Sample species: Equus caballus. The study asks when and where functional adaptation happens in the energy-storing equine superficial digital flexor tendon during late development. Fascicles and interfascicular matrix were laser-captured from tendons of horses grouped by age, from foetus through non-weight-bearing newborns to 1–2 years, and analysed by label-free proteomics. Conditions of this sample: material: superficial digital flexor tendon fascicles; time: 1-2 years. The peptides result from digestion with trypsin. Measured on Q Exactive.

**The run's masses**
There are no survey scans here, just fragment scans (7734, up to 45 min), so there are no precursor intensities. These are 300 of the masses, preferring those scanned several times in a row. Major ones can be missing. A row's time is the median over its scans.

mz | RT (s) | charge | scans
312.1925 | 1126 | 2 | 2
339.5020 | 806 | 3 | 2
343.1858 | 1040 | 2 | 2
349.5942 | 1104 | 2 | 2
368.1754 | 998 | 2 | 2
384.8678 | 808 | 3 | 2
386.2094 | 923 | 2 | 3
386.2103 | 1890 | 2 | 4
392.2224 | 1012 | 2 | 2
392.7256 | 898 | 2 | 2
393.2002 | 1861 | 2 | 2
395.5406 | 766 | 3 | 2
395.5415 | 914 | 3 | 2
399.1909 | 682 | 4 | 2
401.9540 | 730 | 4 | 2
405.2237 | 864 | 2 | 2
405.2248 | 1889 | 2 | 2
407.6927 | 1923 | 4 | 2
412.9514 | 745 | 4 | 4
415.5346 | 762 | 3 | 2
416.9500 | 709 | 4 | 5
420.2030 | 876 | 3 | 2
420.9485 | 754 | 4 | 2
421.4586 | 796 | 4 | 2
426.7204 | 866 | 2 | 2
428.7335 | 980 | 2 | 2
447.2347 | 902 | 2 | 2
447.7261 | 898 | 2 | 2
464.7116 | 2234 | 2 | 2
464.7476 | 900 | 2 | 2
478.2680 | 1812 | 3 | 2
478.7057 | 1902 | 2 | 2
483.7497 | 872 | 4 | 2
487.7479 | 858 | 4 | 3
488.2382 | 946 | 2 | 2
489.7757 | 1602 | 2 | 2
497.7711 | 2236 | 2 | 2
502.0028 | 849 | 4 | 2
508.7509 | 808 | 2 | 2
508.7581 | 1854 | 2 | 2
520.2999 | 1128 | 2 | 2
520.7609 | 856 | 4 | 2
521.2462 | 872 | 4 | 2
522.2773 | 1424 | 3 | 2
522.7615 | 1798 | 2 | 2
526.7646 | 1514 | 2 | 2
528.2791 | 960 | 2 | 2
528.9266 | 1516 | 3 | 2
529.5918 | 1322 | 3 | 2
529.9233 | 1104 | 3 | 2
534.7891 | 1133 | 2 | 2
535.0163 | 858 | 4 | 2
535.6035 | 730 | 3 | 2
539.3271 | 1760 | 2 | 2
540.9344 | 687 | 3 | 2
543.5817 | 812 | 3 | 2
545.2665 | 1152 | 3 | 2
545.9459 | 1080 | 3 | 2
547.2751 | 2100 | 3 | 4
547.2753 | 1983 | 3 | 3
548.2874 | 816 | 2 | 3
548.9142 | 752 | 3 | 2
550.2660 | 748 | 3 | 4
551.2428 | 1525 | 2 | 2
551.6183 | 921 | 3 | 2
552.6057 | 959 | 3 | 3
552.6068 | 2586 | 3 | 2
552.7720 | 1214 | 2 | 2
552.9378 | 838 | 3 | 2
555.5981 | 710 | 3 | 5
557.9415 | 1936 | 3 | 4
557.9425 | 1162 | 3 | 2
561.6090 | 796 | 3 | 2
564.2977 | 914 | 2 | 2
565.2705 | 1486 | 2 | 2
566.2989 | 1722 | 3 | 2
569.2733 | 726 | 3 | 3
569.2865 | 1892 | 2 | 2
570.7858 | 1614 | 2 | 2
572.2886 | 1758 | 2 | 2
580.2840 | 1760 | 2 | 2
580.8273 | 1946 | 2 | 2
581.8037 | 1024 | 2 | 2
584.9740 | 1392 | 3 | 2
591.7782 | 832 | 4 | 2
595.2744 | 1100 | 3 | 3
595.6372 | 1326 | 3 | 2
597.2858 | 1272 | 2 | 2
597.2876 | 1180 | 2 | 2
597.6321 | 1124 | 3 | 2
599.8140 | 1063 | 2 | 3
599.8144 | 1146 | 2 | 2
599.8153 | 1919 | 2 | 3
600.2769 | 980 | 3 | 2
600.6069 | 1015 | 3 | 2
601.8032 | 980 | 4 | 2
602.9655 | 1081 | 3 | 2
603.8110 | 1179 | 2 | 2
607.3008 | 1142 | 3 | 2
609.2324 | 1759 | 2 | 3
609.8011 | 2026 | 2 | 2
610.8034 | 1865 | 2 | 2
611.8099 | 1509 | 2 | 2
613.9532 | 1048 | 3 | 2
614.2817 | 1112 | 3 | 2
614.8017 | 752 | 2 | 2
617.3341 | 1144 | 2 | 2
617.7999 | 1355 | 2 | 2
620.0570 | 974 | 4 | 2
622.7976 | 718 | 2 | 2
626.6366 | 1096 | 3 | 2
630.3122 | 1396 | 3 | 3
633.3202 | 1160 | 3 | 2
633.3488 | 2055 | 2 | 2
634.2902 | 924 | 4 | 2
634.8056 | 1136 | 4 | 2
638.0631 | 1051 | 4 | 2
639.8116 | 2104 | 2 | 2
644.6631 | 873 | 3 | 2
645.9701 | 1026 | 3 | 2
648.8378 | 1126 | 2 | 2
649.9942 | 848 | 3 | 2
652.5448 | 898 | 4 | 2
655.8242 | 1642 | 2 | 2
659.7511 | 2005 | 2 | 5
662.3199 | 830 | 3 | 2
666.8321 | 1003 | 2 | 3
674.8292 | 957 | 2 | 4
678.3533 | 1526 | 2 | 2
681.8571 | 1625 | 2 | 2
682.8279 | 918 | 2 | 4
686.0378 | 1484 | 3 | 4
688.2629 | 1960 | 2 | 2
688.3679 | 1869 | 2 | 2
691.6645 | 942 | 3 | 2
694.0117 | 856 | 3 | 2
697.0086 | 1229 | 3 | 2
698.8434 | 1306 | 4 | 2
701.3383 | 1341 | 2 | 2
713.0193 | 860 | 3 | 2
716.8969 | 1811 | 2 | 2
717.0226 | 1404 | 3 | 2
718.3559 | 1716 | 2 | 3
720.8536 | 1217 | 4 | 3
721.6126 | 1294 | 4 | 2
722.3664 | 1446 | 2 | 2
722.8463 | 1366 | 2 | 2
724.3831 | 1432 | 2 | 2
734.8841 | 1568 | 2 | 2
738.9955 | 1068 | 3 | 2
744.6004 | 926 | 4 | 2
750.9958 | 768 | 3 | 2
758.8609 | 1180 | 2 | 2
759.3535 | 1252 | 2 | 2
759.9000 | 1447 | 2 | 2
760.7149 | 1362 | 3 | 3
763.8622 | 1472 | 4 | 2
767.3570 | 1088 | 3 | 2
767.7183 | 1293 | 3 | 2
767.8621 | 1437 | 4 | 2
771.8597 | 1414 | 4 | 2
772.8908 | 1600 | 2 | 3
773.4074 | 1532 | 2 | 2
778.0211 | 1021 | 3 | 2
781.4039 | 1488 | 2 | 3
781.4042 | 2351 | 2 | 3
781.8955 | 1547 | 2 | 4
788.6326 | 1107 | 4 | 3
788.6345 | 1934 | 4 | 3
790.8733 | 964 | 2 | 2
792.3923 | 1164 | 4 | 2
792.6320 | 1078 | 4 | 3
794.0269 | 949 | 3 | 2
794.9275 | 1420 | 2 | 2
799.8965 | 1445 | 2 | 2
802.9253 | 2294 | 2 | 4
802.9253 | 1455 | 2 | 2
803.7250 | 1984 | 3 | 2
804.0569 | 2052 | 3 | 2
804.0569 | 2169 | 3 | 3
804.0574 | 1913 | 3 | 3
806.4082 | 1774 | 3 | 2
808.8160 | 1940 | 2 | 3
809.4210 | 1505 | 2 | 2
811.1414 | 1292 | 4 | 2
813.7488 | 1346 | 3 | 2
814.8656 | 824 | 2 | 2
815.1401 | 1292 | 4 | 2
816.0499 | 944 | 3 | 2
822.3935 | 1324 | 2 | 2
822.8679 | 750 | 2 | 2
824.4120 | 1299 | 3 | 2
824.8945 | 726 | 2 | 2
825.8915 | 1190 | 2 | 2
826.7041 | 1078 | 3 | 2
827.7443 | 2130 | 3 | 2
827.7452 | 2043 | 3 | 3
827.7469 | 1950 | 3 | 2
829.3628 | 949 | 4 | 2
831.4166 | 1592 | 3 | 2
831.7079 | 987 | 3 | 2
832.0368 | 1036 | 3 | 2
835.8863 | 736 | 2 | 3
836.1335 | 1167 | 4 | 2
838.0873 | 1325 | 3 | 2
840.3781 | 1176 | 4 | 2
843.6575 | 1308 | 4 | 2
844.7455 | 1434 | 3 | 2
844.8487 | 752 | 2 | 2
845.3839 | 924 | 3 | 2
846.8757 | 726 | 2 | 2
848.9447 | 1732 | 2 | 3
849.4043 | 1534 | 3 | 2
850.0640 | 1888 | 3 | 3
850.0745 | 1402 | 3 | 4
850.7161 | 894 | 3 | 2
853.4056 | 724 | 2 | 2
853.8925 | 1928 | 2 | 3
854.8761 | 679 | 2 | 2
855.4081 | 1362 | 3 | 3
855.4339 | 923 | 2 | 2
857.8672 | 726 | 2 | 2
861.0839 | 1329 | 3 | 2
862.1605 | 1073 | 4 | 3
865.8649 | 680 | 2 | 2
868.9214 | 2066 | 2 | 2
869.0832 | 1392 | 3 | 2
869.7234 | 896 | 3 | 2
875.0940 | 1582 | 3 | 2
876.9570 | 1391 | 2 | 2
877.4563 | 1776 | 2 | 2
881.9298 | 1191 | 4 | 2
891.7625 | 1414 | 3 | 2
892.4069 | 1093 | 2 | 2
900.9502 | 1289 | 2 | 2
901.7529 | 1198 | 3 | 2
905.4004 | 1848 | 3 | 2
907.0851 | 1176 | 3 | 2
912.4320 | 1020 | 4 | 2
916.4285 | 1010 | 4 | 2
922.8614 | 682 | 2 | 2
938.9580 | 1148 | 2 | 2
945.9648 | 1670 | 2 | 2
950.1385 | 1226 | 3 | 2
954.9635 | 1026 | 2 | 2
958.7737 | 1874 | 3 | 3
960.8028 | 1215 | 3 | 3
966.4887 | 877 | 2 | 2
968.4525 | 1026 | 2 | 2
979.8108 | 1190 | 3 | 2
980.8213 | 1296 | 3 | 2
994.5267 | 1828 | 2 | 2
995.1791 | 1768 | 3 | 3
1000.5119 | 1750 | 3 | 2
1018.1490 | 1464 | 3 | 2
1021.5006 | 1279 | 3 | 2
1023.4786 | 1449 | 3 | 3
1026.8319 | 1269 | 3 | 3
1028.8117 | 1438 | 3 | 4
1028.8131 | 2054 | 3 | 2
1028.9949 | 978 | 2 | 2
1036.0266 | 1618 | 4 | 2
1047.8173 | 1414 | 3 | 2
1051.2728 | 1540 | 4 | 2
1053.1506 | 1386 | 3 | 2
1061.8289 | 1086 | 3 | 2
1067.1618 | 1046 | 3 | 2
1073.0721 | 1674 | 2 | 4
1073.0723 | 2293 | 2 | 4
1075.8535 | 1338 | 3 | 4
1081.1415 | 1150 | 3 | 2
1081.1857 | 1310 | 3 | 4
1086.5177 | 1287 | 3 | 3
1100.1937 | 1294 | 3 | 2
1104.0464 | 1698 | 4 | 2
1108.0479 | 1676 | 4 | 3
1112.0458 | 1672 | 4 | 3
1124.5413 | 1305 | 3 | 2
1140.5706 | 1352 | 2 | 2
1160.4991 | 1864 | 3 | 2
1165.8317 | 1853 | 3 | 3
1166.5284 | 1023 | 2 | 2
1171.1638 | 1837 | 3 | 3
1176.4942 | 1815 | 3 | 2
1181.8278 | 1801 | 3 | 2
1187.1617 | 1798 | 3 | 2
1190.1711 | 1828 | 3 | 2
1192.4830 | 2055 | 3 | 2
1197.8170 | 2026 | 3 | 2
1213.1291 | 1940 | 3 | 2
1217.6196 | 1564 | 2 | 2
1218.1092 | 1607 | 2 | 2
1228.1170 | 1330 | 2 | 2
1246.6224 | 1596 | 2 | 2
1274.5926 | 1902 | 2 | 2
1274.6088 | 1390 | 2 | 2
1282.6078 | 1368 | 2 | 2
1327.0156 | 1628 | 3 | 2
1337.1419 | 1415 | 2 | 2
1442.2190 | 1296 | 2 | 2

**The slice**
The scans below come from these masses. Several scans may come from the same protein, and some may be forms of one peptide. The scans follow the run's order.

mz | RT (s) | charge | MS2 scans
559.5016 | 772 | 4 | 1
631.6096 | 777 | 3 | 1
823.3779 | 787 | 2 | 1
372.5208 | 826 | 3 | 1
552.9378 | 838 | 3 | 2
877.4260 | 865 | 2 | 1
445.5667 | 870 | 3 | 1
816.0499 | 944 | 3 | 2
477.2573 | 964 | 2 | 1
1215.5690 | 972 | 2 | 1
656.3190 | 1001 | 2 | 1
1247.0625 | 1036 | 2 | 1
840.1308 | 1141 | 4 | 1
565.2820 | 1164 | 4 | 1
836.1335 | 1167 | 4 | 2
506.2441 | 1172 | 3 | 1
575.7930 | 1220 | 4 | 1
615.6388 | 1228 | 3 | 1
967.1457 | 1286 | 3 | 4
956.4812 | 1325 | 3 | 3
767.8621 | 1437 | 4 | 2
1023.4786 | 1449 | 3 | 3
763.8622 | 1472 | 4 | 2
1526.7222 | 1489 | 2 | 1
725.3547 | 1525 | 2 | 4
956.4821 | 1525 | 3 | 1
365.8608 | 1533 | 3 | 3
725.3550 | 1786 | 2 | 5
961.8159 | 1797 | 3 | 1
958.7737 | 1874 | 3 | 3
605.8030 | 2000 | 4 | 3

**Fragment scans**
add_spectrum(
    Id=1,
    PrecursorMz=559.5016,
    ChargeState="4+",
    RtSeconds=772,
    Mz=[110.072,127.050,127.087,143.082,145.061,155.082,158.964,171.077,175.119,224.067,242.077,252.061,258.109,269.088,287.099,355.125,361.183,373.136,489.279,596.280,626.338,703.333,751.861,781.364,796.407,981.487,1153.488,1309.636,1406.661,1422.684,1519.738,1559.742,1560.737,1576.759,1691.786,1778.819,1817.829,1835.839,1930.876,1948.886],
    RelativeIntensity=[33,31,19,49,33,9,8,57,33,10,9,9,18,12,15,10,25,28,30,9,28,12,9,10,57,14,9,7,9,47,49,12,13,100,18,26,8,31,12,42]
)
Call: DGNP(ox)GSDGPP(ox)GRDGQP(ox)GHKGER (0.75)
Fragment matches: {"110.072": "imm. H", "127.087": "internal GP-CO", "143.082": "internal P(ox)G-CO", "145.061": "a2", "155.082": "internal GP", "171.077": "internal P(ox)G", "175.119": "y1", "258.109": "internal P(ox)GS", "269.088": "b3-H2O", "287.099": "b3", "361.183": "y3", "373.136": "internal P(ox)GSD", "489.279": "y4", "596.280": "internal PP(ox)GRDG", "626.338": "y5", "703.333": "y13-NH3^2", "751.861": "y14-NH3^2", "796.407": "y7", "981.487": "y9", "1309.636": "y12", "1422.684": "y13", "1519.738": "y14", "1559.742": "y15-NH3", "1560.737": "y15-NH3+i", "1576.759": "y15", "1691.786": "y16", "1778.819": "y17", "1817.829": "y18-H2O", "1835.839": "y18", "1930.876": "y19-H2O", "1948.886": "y19"}

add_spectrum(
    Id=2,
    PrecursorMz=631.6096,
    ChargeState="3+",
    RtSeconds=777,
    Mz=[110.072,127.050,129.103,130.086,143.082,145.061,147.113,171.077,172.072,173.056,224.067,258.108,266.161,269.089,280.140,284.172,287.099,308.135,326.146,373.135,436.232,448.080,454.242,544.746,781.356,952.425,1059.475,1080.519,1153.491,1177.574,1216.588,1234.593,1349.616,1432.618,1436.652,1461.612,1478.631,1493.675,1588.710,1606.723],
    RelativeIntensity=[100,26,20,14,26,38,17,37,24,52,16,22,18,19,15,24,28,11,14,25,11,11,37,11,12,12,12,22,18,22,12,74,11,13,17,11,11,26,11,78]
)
Call: DGNP(ox)GSDGPP(ox)GRDGQP(ox)GHK (0.75)
Fragment matches: {"110.072": "imm. H", "129.103": "y1-H2O", "130.086": "y1-NH3", "143.082": "internal P(ox)G-CO", "145.061": "a2", "147.113": "y1", "171.077": "internal P(ox)G", "172.072": "internal GN", "173.056": "b2", "258.108": "internal P(ox)GS", "266.161": "y2-H2O", "269.089": "b3-H2O", "284.172": "y2", "287.099": "b3", "308.135": "internal P(ox)GH", "373.135": "internal P(ox)GSD", "436.232": "y4-H2O", "454.242": "y4", "1080.519": "y10", "1177.574": "y11", "1216.588": "y12-H2O", "1234.593": "y12", "1349.616": "y13", "1436.652": "y14", "1493.675": "y15", "1588.710": "y16-H2O", "1606.723": "y16"}

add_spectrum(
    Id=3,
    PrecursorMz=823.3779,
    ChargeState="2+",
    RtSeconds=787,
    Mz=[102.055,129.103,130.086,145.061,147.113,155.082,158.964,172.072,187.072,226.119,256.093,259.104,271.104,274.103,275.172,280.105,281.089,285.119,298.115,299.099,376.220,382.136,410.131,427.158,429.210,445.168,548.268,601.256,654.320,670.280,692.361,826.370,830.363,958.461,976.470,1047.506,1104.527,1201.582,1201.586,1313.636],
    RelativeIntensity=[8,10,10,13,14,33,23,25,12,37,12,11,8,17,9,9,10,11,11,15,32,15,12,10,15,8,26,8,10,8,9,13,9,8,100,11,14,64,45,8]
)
Call: unassigned

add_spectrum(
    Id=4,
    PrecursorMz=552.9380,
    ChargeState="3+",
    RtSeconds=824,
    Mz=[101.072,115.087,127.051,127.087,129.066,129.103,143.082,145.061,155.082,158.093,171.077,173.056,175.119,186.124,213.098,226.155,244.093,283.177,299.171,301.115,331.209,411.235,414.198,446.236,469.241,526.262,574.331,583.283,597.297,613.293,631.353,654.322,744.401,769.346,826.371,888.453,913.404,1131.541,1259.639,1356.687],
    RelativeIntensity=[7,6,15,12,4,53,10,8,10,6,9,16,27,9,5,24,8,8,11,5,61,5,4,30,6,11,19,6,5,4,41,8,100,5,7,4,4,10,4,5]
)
Call: GDAGPKGADGSP(ox)GKDGVR (0.90)
Fragment matches: {"101.072": "internal AG-CO", "127.087": "internal GP-CO", "129.066": "internal AG", "143.082": "internal P(ox)G-CO", "145.061": "a2", "155.082": "internal GP", "158.093": "y1-NH3", "171.077": "internal P(ox)G", "173.056": "b2", "175.119": "y1", "186.124": "internal KG", "226.155": "internal PK", "244.093": "b3", "283.177": "internal GPK", "299.171": "internal P(ox)GK", "301.115": "b4", "331.209": "y3", "414.198": "internal P(ox)GKD", "446.236": "y4", "469.241": "internal PKGAD", "526.262": "b6", "574.331": "y5", "583.283": "b7", "631.353": "y6", "654.322": "b8", "744.401": "y7", "769.346": "b9", "826.371": "b10", "888.453": "y9", "913.404": "b11", "1131.541": "y12", "1259.639": "y13", "1356.687": "y14"}

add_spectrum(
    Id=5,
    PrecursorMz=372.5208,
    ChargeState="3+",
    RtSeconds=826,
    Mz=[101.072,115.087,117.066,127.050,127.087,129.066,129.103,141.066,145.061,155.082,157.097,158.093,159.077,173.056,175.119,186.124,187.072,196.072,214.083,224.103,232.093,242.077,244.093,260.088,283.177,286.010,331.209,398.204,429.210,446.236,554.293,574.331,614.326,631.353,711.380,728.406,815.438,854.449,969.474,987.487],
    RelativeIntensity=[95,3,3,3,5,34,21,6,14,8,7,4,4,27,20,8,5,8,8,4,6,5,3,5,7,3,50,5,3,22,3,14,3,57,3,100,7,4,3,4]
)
Against scan 4, this peptide measures about 541.25 Da lighter. Recurring here: that scan's y1, y3, y4, y5 and y6. Moved by the same mass: that scan's y14 to 815.438 (y8 here).
Call: GADGSPGKDGVR (0.99)
Fragment matches: {"101.072": "a2", "117.066": "internal GS-CO", "127.050": "internal GS-H2O", "127.087": "internal PG-CO", "129.066": "b2", "129.103": "internal GV-CO", "145.061": "internal GS", "155.082": "internal PG", "157.097": "internal GV", "158.093": "y1-NH3", "159.077": "internal AD-CO", "173.056": "internal DG", "175.119": "y1", "186.124": "internal GK", "187.072": "internal AD", "242.077": "internal DGS-H2O", "244.093": "b3", "260.088": "internal DGS", "283.177": "internal PGK", "331.209": "y3", "398.204": "internal PGKD", "429.210": "y4-NH3", "446.236": "y4", "554.293": "internal PGKDGV", "574.331": "y5", "614.326": "y6-NH3", "631.353": "y6", "711.380": "y7-NH3", "728.406": "y7", "815.438": "y8", "854.449": "y9-H2O", "969.474": "y10-H2O", "987.487": "y10"}

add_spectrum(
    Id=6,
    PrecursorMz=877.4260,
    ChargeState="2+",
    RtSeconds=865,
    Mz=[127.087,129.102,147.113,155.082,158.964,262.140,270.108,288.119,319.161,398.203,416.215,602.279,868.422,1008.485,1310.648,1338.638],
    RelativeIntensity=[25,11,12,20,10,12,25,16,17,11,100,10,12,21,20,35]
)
Call: no reliable match

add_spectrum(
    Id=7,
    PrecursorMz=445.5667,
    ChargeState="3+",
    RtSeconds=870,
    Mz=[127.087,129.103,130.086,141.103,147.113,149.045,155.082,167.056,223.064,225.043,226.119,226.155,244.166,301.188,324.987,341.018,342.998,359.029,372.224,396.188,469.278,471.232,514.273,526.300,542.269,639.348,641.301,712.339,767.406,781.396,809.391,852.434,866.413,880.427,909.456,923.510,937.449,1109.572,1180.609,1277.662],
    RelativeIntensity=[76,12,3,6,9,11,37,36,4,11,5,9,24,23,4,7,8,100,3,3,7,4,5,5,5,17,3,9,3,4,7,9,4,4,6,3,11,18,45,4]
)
Call: GPAGERGAP(ox)GPAGPK (0.70)
Fragment matches: {"127.087": "a2", "129.103": "y1-H2O", "130.086": "y1-NH3", "147.113": "y1", "155.082": "b2", "226.119": "b3", "226.155": "y2-H2O", "244.166": "y2", "301.188": "y3", "372.224": "y4", "396.188": "internal P(ox)GPAG", "469.278": "y5", "526.300": "y6", "639.348": "y7", "767.406": "y9", "781.396": "a9", "809.391": "b9", "866.413": "b10", "923.510": "y10", "1109.572": "y12", "1180.609": "y13", "1277.662": "y14"}

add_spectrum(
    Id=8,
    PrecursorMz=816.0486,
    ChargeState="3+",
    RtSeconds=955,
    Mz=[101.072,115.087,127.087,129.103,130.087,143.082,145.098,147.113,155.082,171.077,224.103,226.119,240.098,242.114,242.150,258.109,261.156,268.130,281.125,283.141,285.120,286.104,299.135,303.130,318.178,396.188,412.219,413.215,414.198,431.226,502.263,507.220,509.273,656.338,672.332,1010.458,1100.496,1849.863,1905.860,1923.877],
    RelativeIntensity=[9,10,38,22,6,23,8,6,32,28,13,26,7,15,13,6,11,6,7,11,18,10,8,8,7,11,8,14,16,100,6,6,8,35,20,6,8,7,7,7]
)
Call: GPSGPQGPSGP(ox)P(ox)GP(ox)KGNSGEPGAP(ox)GNK (0.10); or GPSGPQGP(ox)SGPP(ox)GP(ox)KGNSGEPGAP(ox)GNK (0.10); or GPSGPQGP(ox)SGP(ox)P(ox)GPKGNSGEPGAP(ox)GNK (0.10)
Too few site-determining ions to place the modification firmly.
Fragment matches (first sequence): {"101.072": "imm. Q", "127.087": "a2", "129.103": "y1-H2O", "130.087": "y1-NH3", "143.082": "internal GP(ox)-CO", "147.113": "y1", "155.082": "b2", "171.077": "internal GP(ox)", "224.103": "b3-H2O", "226.119": "internal PQ", "240.098": "internal SGP(ox)-H2O", "242.114": "b3", "242.150": "internal P(ox)K", "258.109": "internal SGP(ox)", "261.156": "y2", "281.125": "b4-H2O", "283.141": "internal GPQ", "285.120": "internal P(ox)GN", "299.135": "b4", "318.178": "y3", "396.188": "b5", "412.219": "internal P(ox)GP(ox)K", "413.215": "y4-H2O", "414.198": "y4-NH3", "431.226": "y4", "502.263": "y5", "507.220": "b6-NH3", "656.338": "y7", "1100.496": "y12", "1905.860": "y21-NH3"}

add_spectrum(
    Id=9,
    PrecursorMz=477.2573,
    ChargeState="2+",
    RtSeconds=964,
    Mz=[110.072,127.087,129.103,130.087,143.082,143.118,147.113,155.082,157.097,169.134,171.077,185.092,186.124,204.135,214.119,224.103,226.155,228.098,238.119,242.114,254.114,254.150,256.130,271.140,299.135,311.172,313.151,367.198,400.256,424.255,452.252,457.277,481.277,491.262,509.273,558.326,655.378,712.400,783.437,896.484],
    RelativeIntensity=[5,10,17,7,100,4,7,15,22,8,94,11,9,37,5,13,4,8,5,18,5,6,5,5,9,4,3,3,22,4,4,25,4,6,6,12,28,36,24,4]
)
Call: GP(ox)AGPTGPVGK (0.90)
Fragment matches: {"127.087": "internal GP-CO", "129.103": "y1-H2O", "130.087": "y1-NH3", "143.082": "a2", "147.113": "y1", "155.082": "internal GP", "157.097": "internal VG", "171.077": "b2", "185.092": "internal P(ox)A", "186.124": "y2-H2O", "204.135": "y2", "214.119": "a3", "224.103": "b3-H2O", "238.119": "internal GPT-H2O", "242.114": "b3", "254.150": "internal GPV", "256.130": "internal GPT", "271.140": "a4", "299.135": "b4", "311.172": "internal GPVG", "313.151": "internal GPTG", "400.256": "y4", "452.252": "internal PTGPV", "457.277": "y5", "509.273": "internal PTGPVG", "558.326": "y6", "655.378": "y7", "712.400": "y8", "783.437": "y9", "896.484": "y10"}

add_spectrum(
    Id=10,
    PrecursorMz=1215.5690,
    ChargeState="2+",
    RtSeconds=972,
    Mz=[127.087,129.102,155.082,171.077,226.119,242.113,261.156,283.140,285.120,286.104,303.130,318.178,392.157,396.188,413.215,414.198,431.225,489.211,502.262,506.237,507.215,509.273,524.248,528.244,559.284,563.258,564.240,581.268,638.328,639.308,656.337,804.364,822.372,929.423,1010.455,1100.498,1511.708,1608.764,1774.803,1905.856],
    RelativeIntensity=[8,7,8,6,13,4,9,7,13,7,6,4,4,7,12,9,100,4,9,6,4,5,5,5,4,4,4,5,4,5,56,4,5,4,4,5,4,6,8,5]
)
Call: GPSGPQGPSGPP(ox)GP(ox)KGNSGEPGAP(ox)GNK (0.70)
Fragment matches: {"127.087": "a2", "129.102": "y1-H2O", "155.082": "b2", "171.077": "internal P(ox)G", "226.119": "internal PQ", "242.113": "b3", "261.156": "y2", "283.140": "internal GPQ", "285.120": "internal P(ox)GN", "318.178": "y3", "396.188": "b5", "413.215": "y4-H2O", "414.198": "y4-NH3", "431.225": "y4", "502.262": "y5", "506.237": "b6-H2O", "507.215": "b6-NH3", "509.273": "internal PP(ox)GP(ox)K", "524.248": "b6", "559.284": "y6", "563.258": "b7-H2O", "564.240": "b7-NH3", "581.268": "b7", "639.308": "y7-NH3", "656.337": "y7", "804.364": "b10-H2O", "822.372": "b10", "1100.498": "y12", "1511.708": "y16", "1608.764": "y17", "1774.803": "b20"}

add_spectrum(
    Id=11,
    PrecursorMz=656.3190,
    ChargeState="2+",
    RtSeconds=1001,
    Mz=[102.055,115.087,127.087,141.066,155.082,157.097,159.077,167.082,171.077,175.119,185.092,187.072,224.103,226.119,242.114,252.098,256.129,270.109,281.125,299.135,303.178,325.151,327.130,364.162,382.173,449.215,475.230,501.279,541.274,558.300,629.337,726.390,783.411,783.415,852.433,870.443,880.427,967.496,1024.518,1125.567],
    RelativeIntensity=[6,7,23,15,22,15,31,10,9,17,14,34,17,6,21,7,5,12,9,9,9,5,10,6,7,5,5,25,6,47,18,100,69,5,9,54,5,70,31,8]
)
Call: GETGPSGPAGPTGAR (0.99)
Fragment matches: {"102.055": "imm. E", "127.087": "internal GP-CO", "155.082": "internal GP", "157.097": "internal PS-CO", "159.077": "a2", "167.082": "internal PS-H2O", "175.119": "y1", "185.092": "internal PS", "187.072": "b2", "224.103": "internal GPS-H2O", "226.119": "internal GPA", "242.114": "internal GPS", "256.129": "internal TGP", "270.109": "b3-H2O", "299.135": "internal GPSG", "303.178": "y3", "327.130": "b4-H2O", "501.279": "y5", "541.274": "y6-NH3", "558.300": "y6", "629.337": "y7", "726.390": "y8", "783.411": "y9", "852.433": "y10-H2O", "870.443": "y10", "967.496": "y11", "1024.518": "y12", "1125.567": "y13"}

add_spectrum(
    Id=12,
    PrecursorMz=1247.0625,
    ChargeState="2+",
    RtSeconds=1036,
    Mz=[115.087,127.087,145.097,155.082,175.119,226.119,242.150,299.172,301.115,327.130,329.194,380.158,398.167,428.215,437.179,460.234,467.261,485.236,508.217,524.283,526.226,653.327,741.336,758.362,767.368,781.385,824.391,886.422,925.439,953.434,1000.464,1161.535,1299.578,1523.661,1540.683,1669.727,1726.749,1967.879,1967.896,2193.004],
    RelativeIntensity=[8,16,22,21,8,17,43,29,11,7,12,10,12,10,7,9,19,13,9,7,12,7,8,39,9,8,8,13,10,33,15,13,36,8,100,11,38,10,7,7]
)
Call: GDAGPAGP(ox)KGEPGSP(ox)GENGAP(ox)GQMGPR (0.70)
Fragment matches: {"127.087": "internal GP-CO", "155.082": "internal GP", "175.119": "y1", "226.119": "internal AGP", "242.150": "internal P(ox)K", "299.172": "internal GP(ox)K", "301.115": "b4", "329.194": "y3", "380.158": "b5-H2O", "398.167": "b5", "428.215": "internal P(ox)KGE", "460.234": "y4", "467.261": "internal PAGP(ox)K", "508.217": "b7-H2O", "524.283": "internal PAGP(ox)KG", "526.226": "b7", "741.336": "y7-NH3", "758.362": "y7", "767.368": "b9", "824.391": "b10", "886.422": "y9", "925.439": "a11", "953.434": "b11", "1000.464": "y10", "1299.578": "y13", "1523.661": "y16-NH3", "1540.683": "y16", "1669.727": "y17", "1726.749": "y18", "1967.896": "y20", "2193.004": "y23"}

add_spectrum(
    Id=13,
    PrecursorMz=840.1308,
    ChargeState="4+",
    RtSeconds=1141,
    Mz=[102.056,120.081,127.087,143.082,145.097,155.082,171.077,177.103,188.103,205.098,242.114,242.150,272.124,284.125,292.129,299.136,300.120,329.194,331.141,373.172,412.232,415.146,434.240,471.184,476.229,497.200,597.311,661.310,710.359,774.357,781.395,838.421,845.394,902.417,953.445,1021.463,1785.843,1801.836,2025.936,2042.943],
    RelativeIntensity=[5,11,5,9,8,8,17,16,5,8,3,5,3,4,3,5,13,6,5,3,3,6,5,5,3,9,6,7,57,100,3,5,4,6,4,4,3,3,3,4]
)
Call: GFSGLDGAKGDAGPAGP(ox)KGEP(ox)GSP(ox)GENGAP(ox)GQM(ox)GPR (0.15); or GFSGLDGAKGDAGP(ox)AGPKGEP(ox)GSP(ox)GENGAP(ox)GQM(ox)GPR (0.15)
Too few site-determining ions to place the modification firmly.
Fragment matches (first sequence): {"102.056": "imm. E", "120.081": "imm. F", "127.087": "internal GP-CO", "143.082": "internal GP(ox)-CO", "155.082": "internal GP", "171.077": "internal GP(ox)", "177.103": "a2", "205.098": "b2", "242.114": "internal AGP(ox)", "242.150": "internal P(ox)K", "292.129": "b3", "299.136": "internal P(ox)GQ", "300.120": "internal GEP(ox)", "329.194": "y3", "331.141": "b4-H2O", "373.172": "internal SGLD", "412.232": "y4-CH4SO", "471.184": "internal P(ox)GENG", "476.229": "y4", "597.311": "y6-CH4SO", "661.310": "y6", "710.359": "y7-CH4SO", "774.357": "y7", "781.395": "y8-CH4SO", "838.421": "y9-CH4SO", "845.394": "y8", "902.417": "y9", "1785.843": "b20", "2025.936": "b23-NH3", "2042.943": "b23"}

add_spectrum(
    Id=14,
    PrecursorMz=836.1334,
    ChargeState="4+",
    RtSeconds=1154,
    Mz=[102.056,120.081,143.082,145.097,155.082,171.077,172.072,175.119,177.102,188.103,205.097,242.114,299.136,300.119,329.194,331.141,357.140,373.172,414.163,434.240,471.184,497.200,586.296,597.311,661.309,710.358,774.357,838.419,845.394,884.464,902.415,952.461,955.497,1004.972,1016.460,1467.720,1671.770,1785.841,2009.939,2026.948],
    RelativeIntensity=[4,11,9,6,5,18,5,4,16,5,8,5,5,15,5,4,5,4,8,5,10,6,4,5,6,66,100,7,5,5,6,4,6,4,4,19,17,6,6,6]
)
Call: GFSGLDGAKGDAGPAGPKGEP(ox)GSP(ox)GENGAP(ox)GQM(ox)GPR (0.10); or GFSGLDGAKGDAGPAGP(ox)KGEPGSP(ox)GENGAP(ox)GQM(ox)GPR (0.10); or GFSGLDGAKGDAGP(ox)AGPKGEPGSP(ox)GENGAP(ox)GQM(ox)GPR (0.10)
Too few site-determining ions to place the modification firmly.
Fragment matches (first sequence): {"102.056": "imm. E", "120.081": "imm. F", "143.082": "internal P(ox)G-CO", "155.082": "internal GP", "171.077": "internal P(ox)G", "172.072": "internal NG", "175.119": "y1", "177.102": "a2", "205.097": "b2", "242.114": "internal GAP(ox)", "299.136": "internal P(ox)GQ", "300.119": "internal GEP(ox)", "329.194": "y3", "331.141": "b4-H2O", "357.140": "internal GEP(ox)G", "373.172": "internal SGLD", "414.163": "internal P(ox)GEN", "471.184": "internal P(ox)GENG", "597.311": "y6-CH4SO", "661.309": "y6", "710.358": "y7-CH4SO", "774.357": "y7", "838.419": "y9-CH4SO", "845.394": "y8", "902.415": "y9", "952.461": "y10-CH4SO", "1004.972": "b23-H2O^2", "1016.460": "y10", "2009.939": "b23-NH3", "2026.948": "b23"}

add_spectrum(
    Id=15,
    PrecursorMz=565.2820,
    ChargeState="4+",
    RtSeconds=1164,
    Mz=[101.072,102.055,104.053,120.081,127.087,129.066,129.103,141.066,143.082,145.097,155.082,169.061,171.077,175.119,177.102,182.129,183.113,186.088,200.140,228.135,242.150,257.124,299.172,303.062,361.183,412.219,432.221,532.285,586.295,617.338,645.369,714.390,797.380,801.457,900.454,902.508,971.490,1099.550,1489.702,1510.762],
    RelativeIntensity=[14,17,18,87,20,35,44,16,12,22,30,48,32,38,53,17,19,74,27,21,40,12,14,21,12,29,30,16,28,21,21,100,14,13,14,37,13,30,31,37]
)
Call: GQAGVMGFP(ox)GP(ox)KGAAGEPGKAGER (0.30); or GQAGVM(ox)GFP(ox)GPKGAAGEPGKAGER (0.10)
Too few site-determining ions to place the modification firmly.
Fragment matches (first sequence): {"101.072": "imm. Q", "102.055": "imm. E", "104.053": "imm. M", "120.081": "imm. F", "127.087": "internal PG-CO", "129.066": "internal AG", "143.082": "internal AA", "155.082": "internal PG", "169.061": "b2-NH3", "171.077": "internal P(ox)G", "175.119": "y1", "186.088": "b2", "200.140": "internal KA", "228.135": "internal AGV", "242.150": "internal P(ox)K", "257.124": "b3", "299.172": "internal GP(ox)K", "361.183": "y3", "412.219": "internal P(ox)GP(ox)K", "432.221": "y4", "617.338": "y6", "714.390": "y7", "900.454": "y9", "971.490": "y10", "1099.550": "y12", "1510.762": "y16"}

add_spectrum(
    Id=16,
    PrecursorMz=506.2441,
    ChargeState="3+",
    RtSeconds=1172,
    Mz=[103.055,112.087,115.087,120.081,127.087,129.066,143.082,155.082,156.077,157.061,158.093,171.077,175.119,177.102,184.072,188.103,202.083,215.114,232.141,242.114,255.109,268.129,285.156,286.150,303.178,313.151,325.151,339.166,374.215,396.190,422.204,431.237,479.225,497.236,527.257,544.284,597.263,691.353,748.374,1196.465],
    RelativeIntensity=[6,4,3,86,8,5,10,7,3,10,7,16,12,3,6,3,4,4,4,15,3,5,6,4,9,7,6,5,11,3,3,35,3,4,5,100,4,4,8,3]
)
Call: GAQGP(ox)P(ox)GATGFP(ox)GAAGR (0.60)
Fragment matches: {"112.087": "imm. R-NH3", "115.087": "internal AA-CO", "120.081": "imm. F", "129.066": "b2", "143.082": "internal AA", "158.093": "y1-NH3", "171.077": "internal GP(ox)", "175.119": "y1", "215.114": "y2-NH3", "232.141": "y2", "242.114": "internal P(ox)GA", "286.150": "y3-NH3", "303.178": "y3", "313.151": "internal P(ox)GAA", "374.215": "y4", "431.237": "y5", "527.257": "y6-NH3", "544.284": "y6", "597.263": "b7", "691.353": "y7", "748.374": "y8"}

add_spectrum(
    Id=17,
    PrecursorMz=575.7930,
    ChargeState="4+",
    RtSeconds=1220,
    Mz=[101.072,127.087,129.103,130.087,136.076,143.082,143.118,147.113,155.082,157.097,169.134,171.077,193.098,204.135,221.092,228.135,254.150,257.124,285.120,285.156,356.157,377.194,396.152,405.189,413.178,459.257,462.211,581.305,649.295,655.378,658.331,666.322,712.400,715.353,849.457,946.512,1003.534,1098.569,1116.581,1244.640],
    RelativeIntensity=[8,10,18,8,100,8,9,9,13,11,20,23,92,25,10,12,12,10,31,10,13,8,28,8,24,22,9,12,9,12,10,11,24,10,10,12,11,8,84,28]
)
Call: GYP(ox)GNAGPVGAVGAP(ox)GPHGPVGPTGK (0.30)
Fragment matches: {"127.087": "internal GP-CO", "129.103": "y1-H2O", "130.087": "y1-NH3", "136.076": "imm. Y", "143.082": "internal P(ox)G-CO", "147.113": "y1", "155.082": "internal GP", "157.097": "internal VG", "171.077": "internal P(ox)G", "193.098": "a2", "204.135": "y2", "221.092": "b2", "228.135": "internal VGA", "254.150": "internal GPV", "285.120": "internal P(ox)GN", "285.156": "internal GAVG", "356.157": "internal P(ox)GNA", "405.189": "internal P(ox)GPH", "413.178": "internal P(ox)GNAG", "459.257": "y5", "462.211": "internal P(ox)GPHG", "655.378": "y7", "712.400": "y8", "849.457": "y9", "946.512": "y10", "1003.534": "y11", "1098.569": "y12-H2O", "1116.581": "y12", "1244.640": "y14"}

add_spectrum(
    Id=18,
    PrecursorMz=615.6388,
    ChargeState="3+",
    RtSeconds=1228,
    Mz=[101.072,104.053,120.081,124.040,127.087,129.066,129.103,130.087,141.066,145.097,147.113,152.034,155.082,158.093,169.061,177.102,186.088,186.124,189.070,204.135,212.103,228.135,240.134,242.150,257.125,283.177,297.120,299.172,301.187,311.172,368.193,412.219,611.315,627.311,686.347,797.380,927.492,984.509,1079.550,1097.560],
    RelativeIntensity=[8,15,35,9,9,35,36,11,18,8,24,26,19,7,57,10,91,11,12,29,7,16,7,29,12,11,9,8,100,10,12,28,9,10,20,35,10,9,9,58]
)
Call: GQAGVMGFP(ox)GP(ox)KGAAGEPGK (0.40)
Fragment matches: {"101.072": "imm. Q", "104.053": "imm. M", "120.081": "imm. F", "127.087": "internal PG-CO", "129.066": "internal AG", "129.103": "y1-H2O", "130.087": "y1-NH3", "147.113": "y1", "155.082": "internal PG", "158.093": "a2", "169.061": "b2-NH3", "186.088": "b2", "186.124": "y2-H2O", "189.070": "internal MG", "204.135": "y2", "228.135": "internal AGV", "242.150": "internal P(ox)K", "257.125": "b3", "283.177": "y3-H2O", "297.120": "b4-NH3", "299.172": "internal GP(ox)K", "301.187": "y3", "412.219": "y4-H2O", "611.315": "y7-H2O", "686.347": "y8", "927.492": "y10", "984.509": "y11", "1079.550": "y12-H2O", "1097.560": "y12"}

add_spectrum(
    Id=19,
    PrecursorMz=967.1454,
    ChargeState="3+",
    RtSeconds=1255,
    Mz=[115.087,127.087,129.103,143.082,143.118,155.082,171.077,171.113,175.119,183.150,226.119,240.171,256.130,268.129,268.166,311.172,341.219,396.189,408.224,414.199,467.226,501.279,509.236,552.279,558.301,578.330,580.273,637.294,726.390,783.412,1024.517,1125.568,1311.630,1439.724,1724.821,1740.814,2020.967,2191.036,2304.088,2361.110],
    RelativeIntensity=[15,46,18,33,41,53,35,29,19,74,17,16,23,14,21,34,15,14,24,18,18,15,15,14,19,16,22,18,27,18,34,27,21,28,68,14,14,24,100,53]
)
Call: GLTGPIGP(ox)P(ox)GPAGAP(ox)GDKGETGPSGPAGPTGAR (0.30); or GLTGPIGPP(ox)GP(ox)AGAP(ox)GDKGETGPSGPAGPTGAR (0.05)
Too few site-determining ions to place the modification firmly.
Fragment matches (first sequence): {"127.087": "internal GP-CO", "143.082": "internal GP(ox)-CO", "143.118": "a2", "155.082": "internal GP", "171.077": "internal GP(ox)", "171.113": "b2", "175.119": "y1", "226.119": "internal GPA", "256.130": "internal TGP", "268.129": "internal P(ox)GP", "268.166": "internal GPI", "311.172": "b4-H2O", "396.189": "internal P(ox)GPAG", "408.224": "b5-H2O", "414.199": "internal P(ox)GDK", "467.226": "internal P(ox)GPAGA", "501.279": "y5", "509.236": "internal P(ox)P(ox)GPAG", "558.301": "y6", "578.330": "b7-H2O", "726.390": "y8", "783.412": "y9", "1024.517": "y12", "1125.568": "y13", "1311.630": "y15", "1439.724": "y16", "1724.821": "y19", "2020.967": "y23", "2191.036": "y25", "2304.088": "y26", "2361.110": "y27"}

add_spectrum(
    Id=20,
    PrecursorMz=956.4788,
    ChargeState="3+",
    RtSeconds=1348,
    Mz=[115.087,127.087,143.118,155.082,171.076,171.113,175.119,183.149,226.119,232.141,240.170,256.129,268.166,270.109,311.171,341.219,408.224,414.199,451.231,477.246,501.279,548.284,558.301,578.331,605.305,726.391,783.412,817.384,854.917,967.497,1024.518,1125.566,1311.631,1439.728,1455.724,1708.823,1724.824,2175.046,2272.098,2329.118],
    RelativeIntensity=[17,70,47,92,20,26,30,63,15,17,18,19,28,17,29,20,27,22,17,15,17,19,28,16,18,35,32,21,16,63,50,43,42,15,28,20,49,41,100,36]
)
Call: GLTGPIGPP(ox)GPAGAPGDKGETGPSGPAGPTGAR (0.35)
Fragment matches: {"127.087": "internal GP-CO", "143.118": "a2", "155.082": "internal GP", "171.076": "internal P(ox)G", "171.113": "b2", "175.119": "y1", "226.119": "internal GPA", "256.129": "internal TGP", "268.166": "internal GPI", "270.109": "internal PGD", "311.171": "b4-H2O", "408.224": "b5-H2O", "451.231": "internal PAGAPG", "501.279": "y5", "558.301": "y6", "578.331": "b7-H2O", "726.391": "y8", "783.412": "y9", "854.917": "y19^2", "967.497": "y11", "1024.518": "y12", "1125.566": "y13", "1311.631": "y15", "1439.728": "y16", "1708.823": "y19", "2175.046": "y25", "2272.098": "y26", "2329.118": "y27"}

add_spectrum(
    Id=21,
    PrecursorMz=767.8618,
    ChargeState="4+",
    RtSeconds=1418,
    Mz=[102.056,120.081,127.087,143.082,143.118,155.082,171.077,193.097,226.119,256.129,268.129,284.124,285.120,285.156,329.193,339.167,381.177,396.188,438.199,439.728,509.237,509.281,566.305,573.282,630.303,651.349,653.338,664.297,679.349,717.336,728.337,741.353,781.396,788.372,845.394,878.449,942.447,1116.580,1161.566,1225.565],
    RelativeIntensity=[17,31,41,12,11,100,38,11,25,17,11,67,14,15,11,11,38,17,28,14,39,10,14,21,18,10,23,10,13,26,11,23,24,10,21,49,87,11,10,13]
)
Call: GLP(ox)GPP(ox)GAP(ox)GPQGFQGPPGEPGEPGASGP(ox)MGPR (0.30)
Fragment matches: {"102.056": "imm. E", "120.081": "imm. F", "143.118": "a2", "226.119": "internal PGA", "268.129": "internal P(ox)GP", "284.124": "internal PGE", "329.193": "y3", "339.167": "internal PP(ox)GA", "381.177": "internal P(ox)GPP(ox)", "396.188": "internal P(ox)GPQ", "438.199": "internal P(ox)GPP(ox)G", "509.237": "internal P(ox)GPP(ox)GA", "573.282": "y5", "630.303": "y6", "717.336": "y7", "788.372": "y8", "845.394": "y9", "942.447": "y10", "1225.565": "y13"}

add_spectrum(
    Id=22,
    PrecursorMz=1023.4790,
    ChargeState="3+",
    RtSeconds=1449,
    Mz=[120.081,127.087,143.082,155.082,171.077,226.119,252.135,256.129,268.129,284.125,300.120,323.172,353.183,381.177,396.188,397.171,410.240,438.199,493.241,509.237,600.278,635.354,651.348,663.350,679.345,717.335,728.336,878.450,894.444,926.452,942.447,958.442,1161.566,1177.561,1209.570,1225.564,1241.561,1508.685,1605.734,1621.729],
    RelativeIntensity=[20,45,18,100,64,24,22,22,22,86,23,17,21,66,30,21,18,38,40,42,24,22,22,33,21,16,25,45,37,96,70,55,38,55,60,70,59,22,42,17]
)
Call: no peptide assigned

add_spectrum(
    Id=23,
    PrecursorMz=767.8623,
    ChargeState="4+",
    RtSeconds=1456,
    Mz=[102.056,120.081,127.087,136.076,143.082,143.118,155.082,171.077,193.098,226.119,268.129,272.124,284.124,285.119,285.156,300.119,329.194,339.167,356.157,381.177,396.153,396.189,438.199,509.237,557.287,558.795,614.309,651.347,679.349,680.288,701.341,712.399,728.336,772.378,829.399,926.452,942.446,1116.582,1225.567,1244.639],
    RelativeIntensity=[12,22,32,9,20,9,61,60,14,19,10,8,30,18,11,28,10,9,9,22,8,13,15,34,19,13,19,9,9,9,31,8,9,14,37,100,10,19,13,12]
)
Call: GLP(ox)GPP(ox)GAPGPQGFQGPP(ox)GEP(ox)GEPGASGPMGPR (0.15); or GLP(ox)GPP(ox)GAP(ox)GPQGFQGPPGEP(ox)GEPGASGPMGPR (0.15)
Too few site-determining ions to place the modification firmly.
Fragment matches (first sequence): {"102.056": "imm. E", "120.081": "imm. F", "143.118": "a2", "226.119": "internal GAP", "268.129": "internal P(ox)GP", "284.124": "internal GEP", "300.119": "internal P(ox)GE", "329.194": "y3", "339.167": "internal PP(ox)GA", "381.177": "internal P(ox)GPP(ox)", "396.189": "internal QGPP(ox)", "438.199": "internal P(ox)GPP(ox)G", "509.237": "internal P(ox)GPP(ox)GA", "557.287": "y5", "614.309": "y6", "701.341": "y7", "772.378": "y8", "829.399": "y9", "926.452": "y10", "1225.567": "y13"}

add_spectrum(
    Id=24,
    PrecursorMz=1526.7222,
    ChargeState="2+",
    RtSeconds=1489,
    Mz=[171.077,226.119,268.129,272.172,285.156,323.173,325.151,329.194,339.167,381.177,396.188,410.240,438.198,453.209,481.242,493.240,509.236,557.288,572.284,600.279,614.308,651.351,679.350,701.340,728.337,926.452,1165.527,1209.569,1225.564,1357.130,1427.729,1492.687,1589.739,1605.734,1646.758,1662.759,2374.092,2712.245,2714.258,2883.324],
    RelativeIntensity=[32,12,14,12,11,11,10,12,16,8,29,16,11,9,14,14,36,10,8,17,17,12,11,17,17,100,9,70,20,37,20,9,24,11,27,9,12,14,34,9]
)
Call: GLP(ox)GPP(ox)GAP(ox)GPQGFQGPPGEPGEPGASGPMGPR (0.35)
Fragment matches: {"171.077": "internal P(ox)G", "226.119": "internal PQ", "268.129": "internal P(ox)GP", "272.172": "y2", "323.173": "b4-H2O", "325.151": "internal GPP(ox)G", "329.194": "y3", "339.167": "internal PP(ox)GA", "381.177": "internal P(ox)GPP(ox)", "396.188": "internal P(ox)GPQ", "438.198": "internal P(ox)GPP(ox)G", "453.209": "internal P(ox)GPQG", "509.236": "internal P(ox)GPP(ox)GA", "557.288": "y5", "600.279": "internal P(ox)GPQGF", "614.308": "y6", "701.340": "y7", "926.452": "y10", "1209.569": "y13", "1492.687": "y16", "1589.739": "y17", "1646.758": "y18", "2374.092": "y25", "2712.245": "y29"}

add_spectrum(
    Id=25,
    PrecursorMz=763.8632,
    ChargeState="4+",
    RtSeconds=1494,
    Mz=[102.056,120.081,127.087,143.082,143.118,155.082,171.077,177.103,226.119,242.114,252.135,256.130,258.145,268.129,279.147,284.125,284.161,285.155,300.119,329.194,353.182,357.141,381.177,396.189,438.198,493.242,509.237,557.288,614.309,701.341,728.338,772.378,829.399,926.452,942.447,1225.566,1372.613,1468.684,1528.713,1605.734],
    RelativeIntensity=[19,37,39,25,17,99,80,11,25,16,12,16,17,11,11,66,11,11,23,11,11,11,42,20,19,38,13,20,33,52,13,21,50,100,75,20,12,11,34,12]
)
Call: GLP(ox)GPPGAP(ox)GPQGFQGPPGEPGEP(ox)GASGPMGPR (0.10); or GLP(ox)GPPGAP(ox)GPQGFQGPPGEP(ox)GEPGASGPMGPR (0.10); or GLP(ox)GPPGAPGPQGFQGPP(ox)GEPGEP(ox)GASGPMGPR (0.05); or GLP(ox)GPPGAPGPQGFQGPP(ox)GEP(ox)GEPGASGPMGPR (0.05)
Too few site-determining ions to place the modification firmly.
Fragment matches (first sequence): {"102.056": "imm. E", "120.081": "imm. F", "143.118": "a2", "226.119": "internal PGA", "242.114": "internal GAP(ox)", "252.135": "internal GPP", "268.129": "internal P(ox)GP", "279.147": "y5^2", "284.125": "internal PGE", "284.161": "b3", "300.119": "internal GEP(ox)", "329.194": "y3", "357.141": "internal GEP(ox)G", "381.177": "internal PPGE", "396.189": "internal P(ox)GPQ", "438.198": "internal PGEPG", "493.242": "internal P(ox)GPPGA", "557.288": "y5", "614.309": "y6", "701.341": "y7", "772.378": "y8", "829.399": "y9", "942.447": "y10", "1225.566": "y13", "1605.734": "y17"}

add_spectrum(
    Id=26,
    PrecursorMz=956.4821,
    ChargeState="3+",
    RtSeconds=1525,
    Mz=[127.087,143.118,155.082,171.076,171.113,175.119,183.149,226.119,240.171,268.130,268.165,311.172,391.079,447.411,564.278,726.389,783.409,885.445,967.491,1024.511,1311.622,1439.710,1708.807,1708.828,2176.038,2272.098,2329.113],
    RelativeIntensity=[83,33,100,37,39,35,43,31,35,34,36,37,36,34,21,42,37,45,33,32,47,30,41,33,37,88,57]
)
Call: GLTGPIGPP(ox)GPAGAPGDKGETGPSGPAGPTGAR (0.30)
Fragment matches: {"127.087": "internal GP-CO", "143.118": "a2", "155.082": "internal GP", "171.076": "internal P(ox)G", "171.113": "b2", "175.119": "y1", "226.119": "internal GPA", "268.130": "internal GPP(ox)", "268.165": "internal GPI", "311.172": "b4-H2O", "726.389": "y8", "783.409": "y9", "967.491": "y11", "1024.511": "y12", "1311.622": "y15", "1439.710": "y16", "1708.828": "y19", "2272.098": "y26", "2329.113": "y27"}

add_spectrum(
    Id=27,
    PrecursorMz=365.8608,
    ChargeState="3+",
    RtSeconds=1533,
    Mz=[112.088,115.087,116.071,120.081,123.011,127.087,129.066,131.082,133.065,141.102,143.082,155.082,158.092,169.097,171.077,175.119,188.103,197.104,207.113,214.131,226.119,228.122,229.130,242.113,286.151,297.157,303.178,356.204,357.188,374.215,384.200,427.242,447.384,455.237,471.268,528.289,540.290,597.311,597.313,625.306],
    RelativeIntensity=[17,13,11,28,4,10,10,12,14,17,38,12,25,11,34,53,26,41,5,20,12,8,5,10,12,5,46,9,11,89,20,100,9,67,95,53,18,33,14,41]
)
Call: GRP(ox)GAP(ox)GPAGAR (0.75)
Fragment matches: {"112.088": "imm. R-NH3", "127.087": "internal GP-CO", "129.066": "internal GA", "141.102": "internal PA-CO", "143.082": "internal P(ox)G-CO", "155.082": "internal GP", "158.092": "y1-NH3", "169.097": "internal PA", "171.077": "internal P(ox)G", "175.119": "y1", "197.104": "b2-NH3", "214.131": "b2", "226.119": "internal GPA", "228.122": "b5^2", "229.130": "y2-NH3", "242.113": "internal P(ox)GA", "286.151": "y3-NH3", "297.157": "internal PAGA", "303.178": "y3", "356.204": "y4-H2O", "357.188": "y4-NH3", "374.215": "y4", "384.200": "b4", "427.242": "a5", "455.237": "b5", "471.268": "y5", "528.289": "y6", "597.311": "a7", "625.306": "b7"}

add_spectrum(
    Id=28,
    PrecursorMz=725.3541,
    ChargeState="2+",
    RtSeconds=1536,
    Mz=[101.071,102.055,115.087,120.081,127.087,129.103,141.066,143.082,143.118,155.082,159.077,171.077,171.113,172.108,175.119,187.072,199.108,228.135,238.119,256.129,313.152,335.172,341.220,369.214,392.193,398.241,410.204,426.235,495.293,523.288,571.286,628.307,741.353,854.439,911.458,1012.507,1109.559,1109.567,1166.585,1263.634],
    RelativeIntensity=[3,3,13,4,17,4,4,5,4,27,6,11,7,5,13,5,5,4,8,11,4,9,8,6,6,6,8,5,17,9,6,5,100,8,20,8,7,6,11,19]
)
Call: GEPGPTGLP(ox)GPP(ox)GER (0.70)
Fragment matches: {"102.055": "imm. E", "127.087": "internal PG-CO", "143.082": "internal P(ox)G-CO", "143.118": "internal GL-CO", "155.082": "internal PG", "159.077": "a2", "171.077": "internal P(ox)G", "171.113": "internal GL", "175.119": "y1", "187.072": "b2", "199.108": "internal PT", "256.129": "a3", "313.152": "internal GPTG", "369.214": "internal PTGL", "410.204": "internal PGPTG", "523.288": "internal PGPTGL", "571.286": "y5", "628.307": "y6", "741.353": "y7", "854.439": "y8", "911.458": "y9", "1012.507": "y10", "1109.559": "y11", "1166.585": "y12", "1263.634": "y13"}

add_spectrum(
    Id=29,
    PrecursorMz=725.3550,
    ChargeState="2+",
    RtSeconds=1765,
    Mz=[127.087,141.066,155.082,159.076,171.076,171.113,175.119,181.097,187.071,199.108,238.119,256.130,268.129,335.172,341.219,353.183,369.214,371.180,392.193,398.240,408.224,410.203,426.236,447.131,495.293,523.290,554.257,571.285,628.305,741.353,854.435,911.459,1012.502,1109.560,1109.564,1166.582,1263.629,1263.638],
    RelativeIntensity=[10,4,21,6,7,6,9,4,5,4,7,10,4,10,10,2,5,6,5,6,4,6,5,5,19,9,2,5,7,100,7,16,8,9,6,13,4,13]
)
Call: GEPGPTGLP(ox)GPP(ox)GER (0.70)
Fragment matches: {"127.087": "internal PG-CO", "155.082": "internal PG", "159.076": "a2", "171.076": "internal P(ox)G", "171.113": "internal GL", "175.119": "y1", "181.097": "internal PT-H2O", "187.071": "b2", "199.108": "internal PT", "256.130": "a3", "268.129": "internal P(ox)GP", "353.183": "internal PGPT", "369.214": "internal PTGL", "371.180": "y7^2", "410.203": "internal PGPTG", "523.290": "internal PGPTGL", "554.257": "y5-NH3", "571.285": "y5", "628.305": "y6", "741.353": "y7", "854.435": "y8", "911.459": "y9", "1012.502": "y10", "1109.560": "y11", "1166.582": "y12", "1263.629": "y13"}

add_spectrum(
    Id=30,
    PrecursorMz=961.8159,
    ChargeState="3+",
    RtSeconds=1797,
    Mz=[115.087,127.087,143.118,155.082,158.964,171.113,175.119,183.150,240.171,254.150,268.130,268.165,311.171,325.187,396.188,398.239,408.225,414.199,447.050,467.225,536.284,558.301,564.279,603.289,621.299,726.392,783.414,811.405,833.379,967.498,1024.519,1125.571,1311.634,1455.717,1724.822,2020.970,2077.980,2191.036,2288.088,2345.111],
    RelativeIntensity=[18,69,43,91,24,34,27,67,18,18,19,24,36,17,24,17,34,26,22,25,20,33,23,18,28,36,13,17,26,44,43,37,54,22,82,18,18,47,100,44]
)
Call: GLTGPIGPP(ox)GPAGAP(ox)GDKGETGPSGPAGPTGAR (0.35)
Fragment matches: {"127.087": "internal GP-CO", "143.118": "a2", "155.082": "internal GP", "171.113": "b2", "175.119": "y1", "254.150": "b3-H2O", "268.130": "internal GPP(ox)", "268.165": "internal GPI", "311.171": "b4-H2O", "325.187": "internal GPIG", "396.188": "internal P(ox)GPAG", "408.225": "b5-H2O", "414.199": "internal P(ox)GDK", "467.225": "internal P(ox)GPAGA", "558.301": "y6", "726.392": "y8", "783.414": "y9", "967.498": "y11", "1024.519": "y12", "1125.571": "y13", "1311.634": "y15", "1724.822": "y19", "2020.970": "y23", "2077.980": "y24", "2191.036": "y25", "2288.088": "y26", "2345.111": "y27"}

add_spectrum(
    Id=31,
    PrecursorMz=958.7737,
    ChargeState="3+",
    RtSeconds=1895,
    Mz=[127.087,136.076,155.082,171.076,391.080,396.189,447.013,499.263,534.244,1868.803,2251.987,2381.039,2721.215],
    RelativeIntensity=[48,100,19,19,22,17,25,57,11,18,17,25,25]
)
Call: GPP(ox)GAVGAP(ox)GVNGAP(ox)GEAGRDGNP(ox)GSDGPP(ox)GR (0.35)
Fragment matches: {"127.087": "a2", "155.082": "b2", "171.076": "internal P(ox)G", "396.189": "b5", "499.263": "y5", "1868.803": "y20", "2251.987": "y24"}

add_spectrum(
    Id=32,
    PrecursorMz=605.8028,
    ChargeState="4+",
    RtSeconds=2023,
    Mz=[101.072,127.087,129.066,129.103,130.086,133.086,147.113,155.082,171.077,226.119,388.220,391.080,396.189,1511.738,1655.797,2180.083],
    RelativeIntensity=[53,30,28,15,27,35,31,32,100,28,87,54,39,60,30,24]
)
Call: GAP(ox)GPAGP(ox)KGSP(ox)GEAGRP(ox)GEAGLP(ox)GAK (0.15); or GAP(ox)GP(ox)AGPKGSP(ox)GEAGRP(ox)GEAGLP(ox)GAK (0.15)
Too few site-determining ions to place the modification firmly.
Fragment matches (first sequence): {"101.072": "a2", "127.087": "internal GP-CO", "129.066": "b2", "129.103": "y1-H2O", "130.086": "y1-NH3", "147.113": "y1", "155.082": "internal GP", "171.077": "internal P(ox)G", "226.119": "internal GPA", "388.220": "y4", "396.189": "b5", "1511.738": "y16", "1655.797": "y18"}

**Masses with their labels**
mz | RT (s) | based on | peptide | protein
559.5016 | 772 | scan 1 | DGNP(ox)GSDGPP(ox)GRDGQP(ox)GHKGER (uncertain) | COL1A2, if the peptide is right
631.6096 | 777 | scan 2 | DGNP(ox)GSDGPP(ox)GRDGQP(ox)GHK (uncertain) | COL1A2, if the peptide is right
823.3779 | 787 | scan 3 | unlabelled | -
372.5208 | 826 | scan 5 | GADGSPGKDGVR | COL1A1
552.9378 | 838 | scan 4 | GDAGPKGADGSP(ox)GKDGVR | COL1A1
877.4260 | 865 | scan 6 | unlabelled | -
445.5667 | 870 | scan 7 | GPAGERGAP(ox)GPAGPK (uncertain) | COL1A1, if the peptide is right
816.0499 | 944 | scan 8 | GPSGPQGPSGP(ox)P(ox)GP(ox)KGNSGEPGAP(ox)GNK (only a guess) | COL1A1, if the peptide is right
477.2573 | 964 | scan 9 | GP(ox)AGPTGPVGK | COL1A2
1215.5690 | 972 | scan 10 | GPSGPQGPSGPP(ox)GP(ox)KGNSGEPGAP(ox)GNK (uncertain) | COL1A1, if the peptide is right
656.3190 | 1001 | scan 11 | GETGPSGPAGPTGAR | COL1A1
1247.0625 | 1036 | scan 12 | GDAGPAGP(ox)KGEPGSP(ox)GENGAP(ox)GQMGPR (uncertain) | COL1A1, if the peptide is right
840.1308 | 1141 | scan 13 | GFSGLDGAKGDAGPAGP(ox)KGEP(ox)GSP(ox)GENGAP(ox)GQM(ox)GPR (only a guess) | COL1A1, if the peptide is right
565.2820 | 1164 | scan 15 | GQAGVMGFP(ox)GP(ox)KGAAGEPGKAGER (only a guess) | COL1A1, if the peptide is right
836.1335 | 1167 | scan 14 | GFSGLDGAKGDAGPAGPKGEP(ox)GSP(ox)GENGAP(ox)GQM(ox)GPR (only a guess) | COL1A1, if the peptide is right
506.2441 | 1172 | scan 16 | GAQGP(ox)P(ox)GATGFP(ox)GAAGR (uncertain) | COL2A1, if the peptide is right
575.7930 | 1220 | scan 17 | GYP(ox)GNAGPVGAVGAP(ox)GPHGPVGPTGK (only a guess) | COL1A2, if the peptide is right
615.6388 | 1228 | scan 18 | GQAGVMGFP(ox)GP(ox)KGAAGEPGK (only a guess) | COL1A1, if the peptide is right
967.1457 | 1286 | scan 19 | GLTGPIGP(ox)P(ox)GPAGAP(ox)GDKGETGPSGPAGPTGAR (only a guess) | COL1A1, if the peptide is right
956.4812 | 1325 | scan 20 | GLTGPIGPP(ox)GPAGAPGDKGETGPSGPAGPTGAR (only a guess) | COL1A1, if the peptide is right
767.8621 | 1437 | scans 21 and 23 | GLP(ox)GPP(ox)GAP(ox)GPQGFQGPPGEPGEPGASGP(ox)MGPR (only a guess) | COL1A1, if the peptide is right
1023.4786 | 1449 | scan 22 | unlabelled | -
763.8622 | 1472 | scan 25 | GLP(ox)GPPGAP(ox)GPQGFQGPPGEPGEP(ox)GASGPMGPR (only a guess) | COL1A1, if the peptide is right
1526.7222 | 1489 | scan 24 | GLP(ox)GPP(ox)GAP(ox)GPQGFQGPPGEPGEPGASGPMGPR (only a guess) | COL1A1, if the peptide is right
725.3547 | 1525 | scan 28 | GEPGPTGLP(ox)GPP(ox)GER (uncertain) | COL1A1, if the peptide is right
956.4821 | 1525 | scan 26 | GLTGPIGPP(ox)GPAGAPGDKGETGPSGPAGPTGAR (only a guess) | COL1A1, if the peptide is right
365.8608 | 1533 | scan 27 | GRP(ox)GAP(ox)GPAGAR (uncertain) | COL1A1, if the peptide is right
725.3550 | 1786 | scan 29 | GEPGPTGLP(ox)GPP(ox)GER (uncertain) | COL1A1, if the peptide is right
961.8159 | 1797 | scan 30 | GLTGPIGPP(ox)GPAGAP(ox)GDKGETGPSGPAGPTGAR (only a guess) | COL1A1, if the peptide is right
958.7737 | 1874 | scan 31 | GPP(ox)GAVGAP(ox)GVNGAP(ox)GEAGRDGNP(ox)GSDGPP(ox)GR (only a guess) | COL1A2, if the peptide is right
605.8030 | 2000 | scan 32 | GAP(ox)GPAGP(ox)KGSP(ox)GEAGRP(ox)GEAGLP(ox)GAK (only a guess) | COL1A1, if the peptide is right

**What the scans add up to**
- Scans 4, 5 and 11: 3 peptides of Collagen type I alpha 1 chain (COL1A1, A0A9L0RB71). These scans cover residues 737-754 and 773-787 of its 1455 residues. Scans 7, 8, 10, 12, 13, 14, 15, 18, 19, 20, 21, 23, 24, 25, 26, 27, 28, 29, 30 and 32 may belong here too.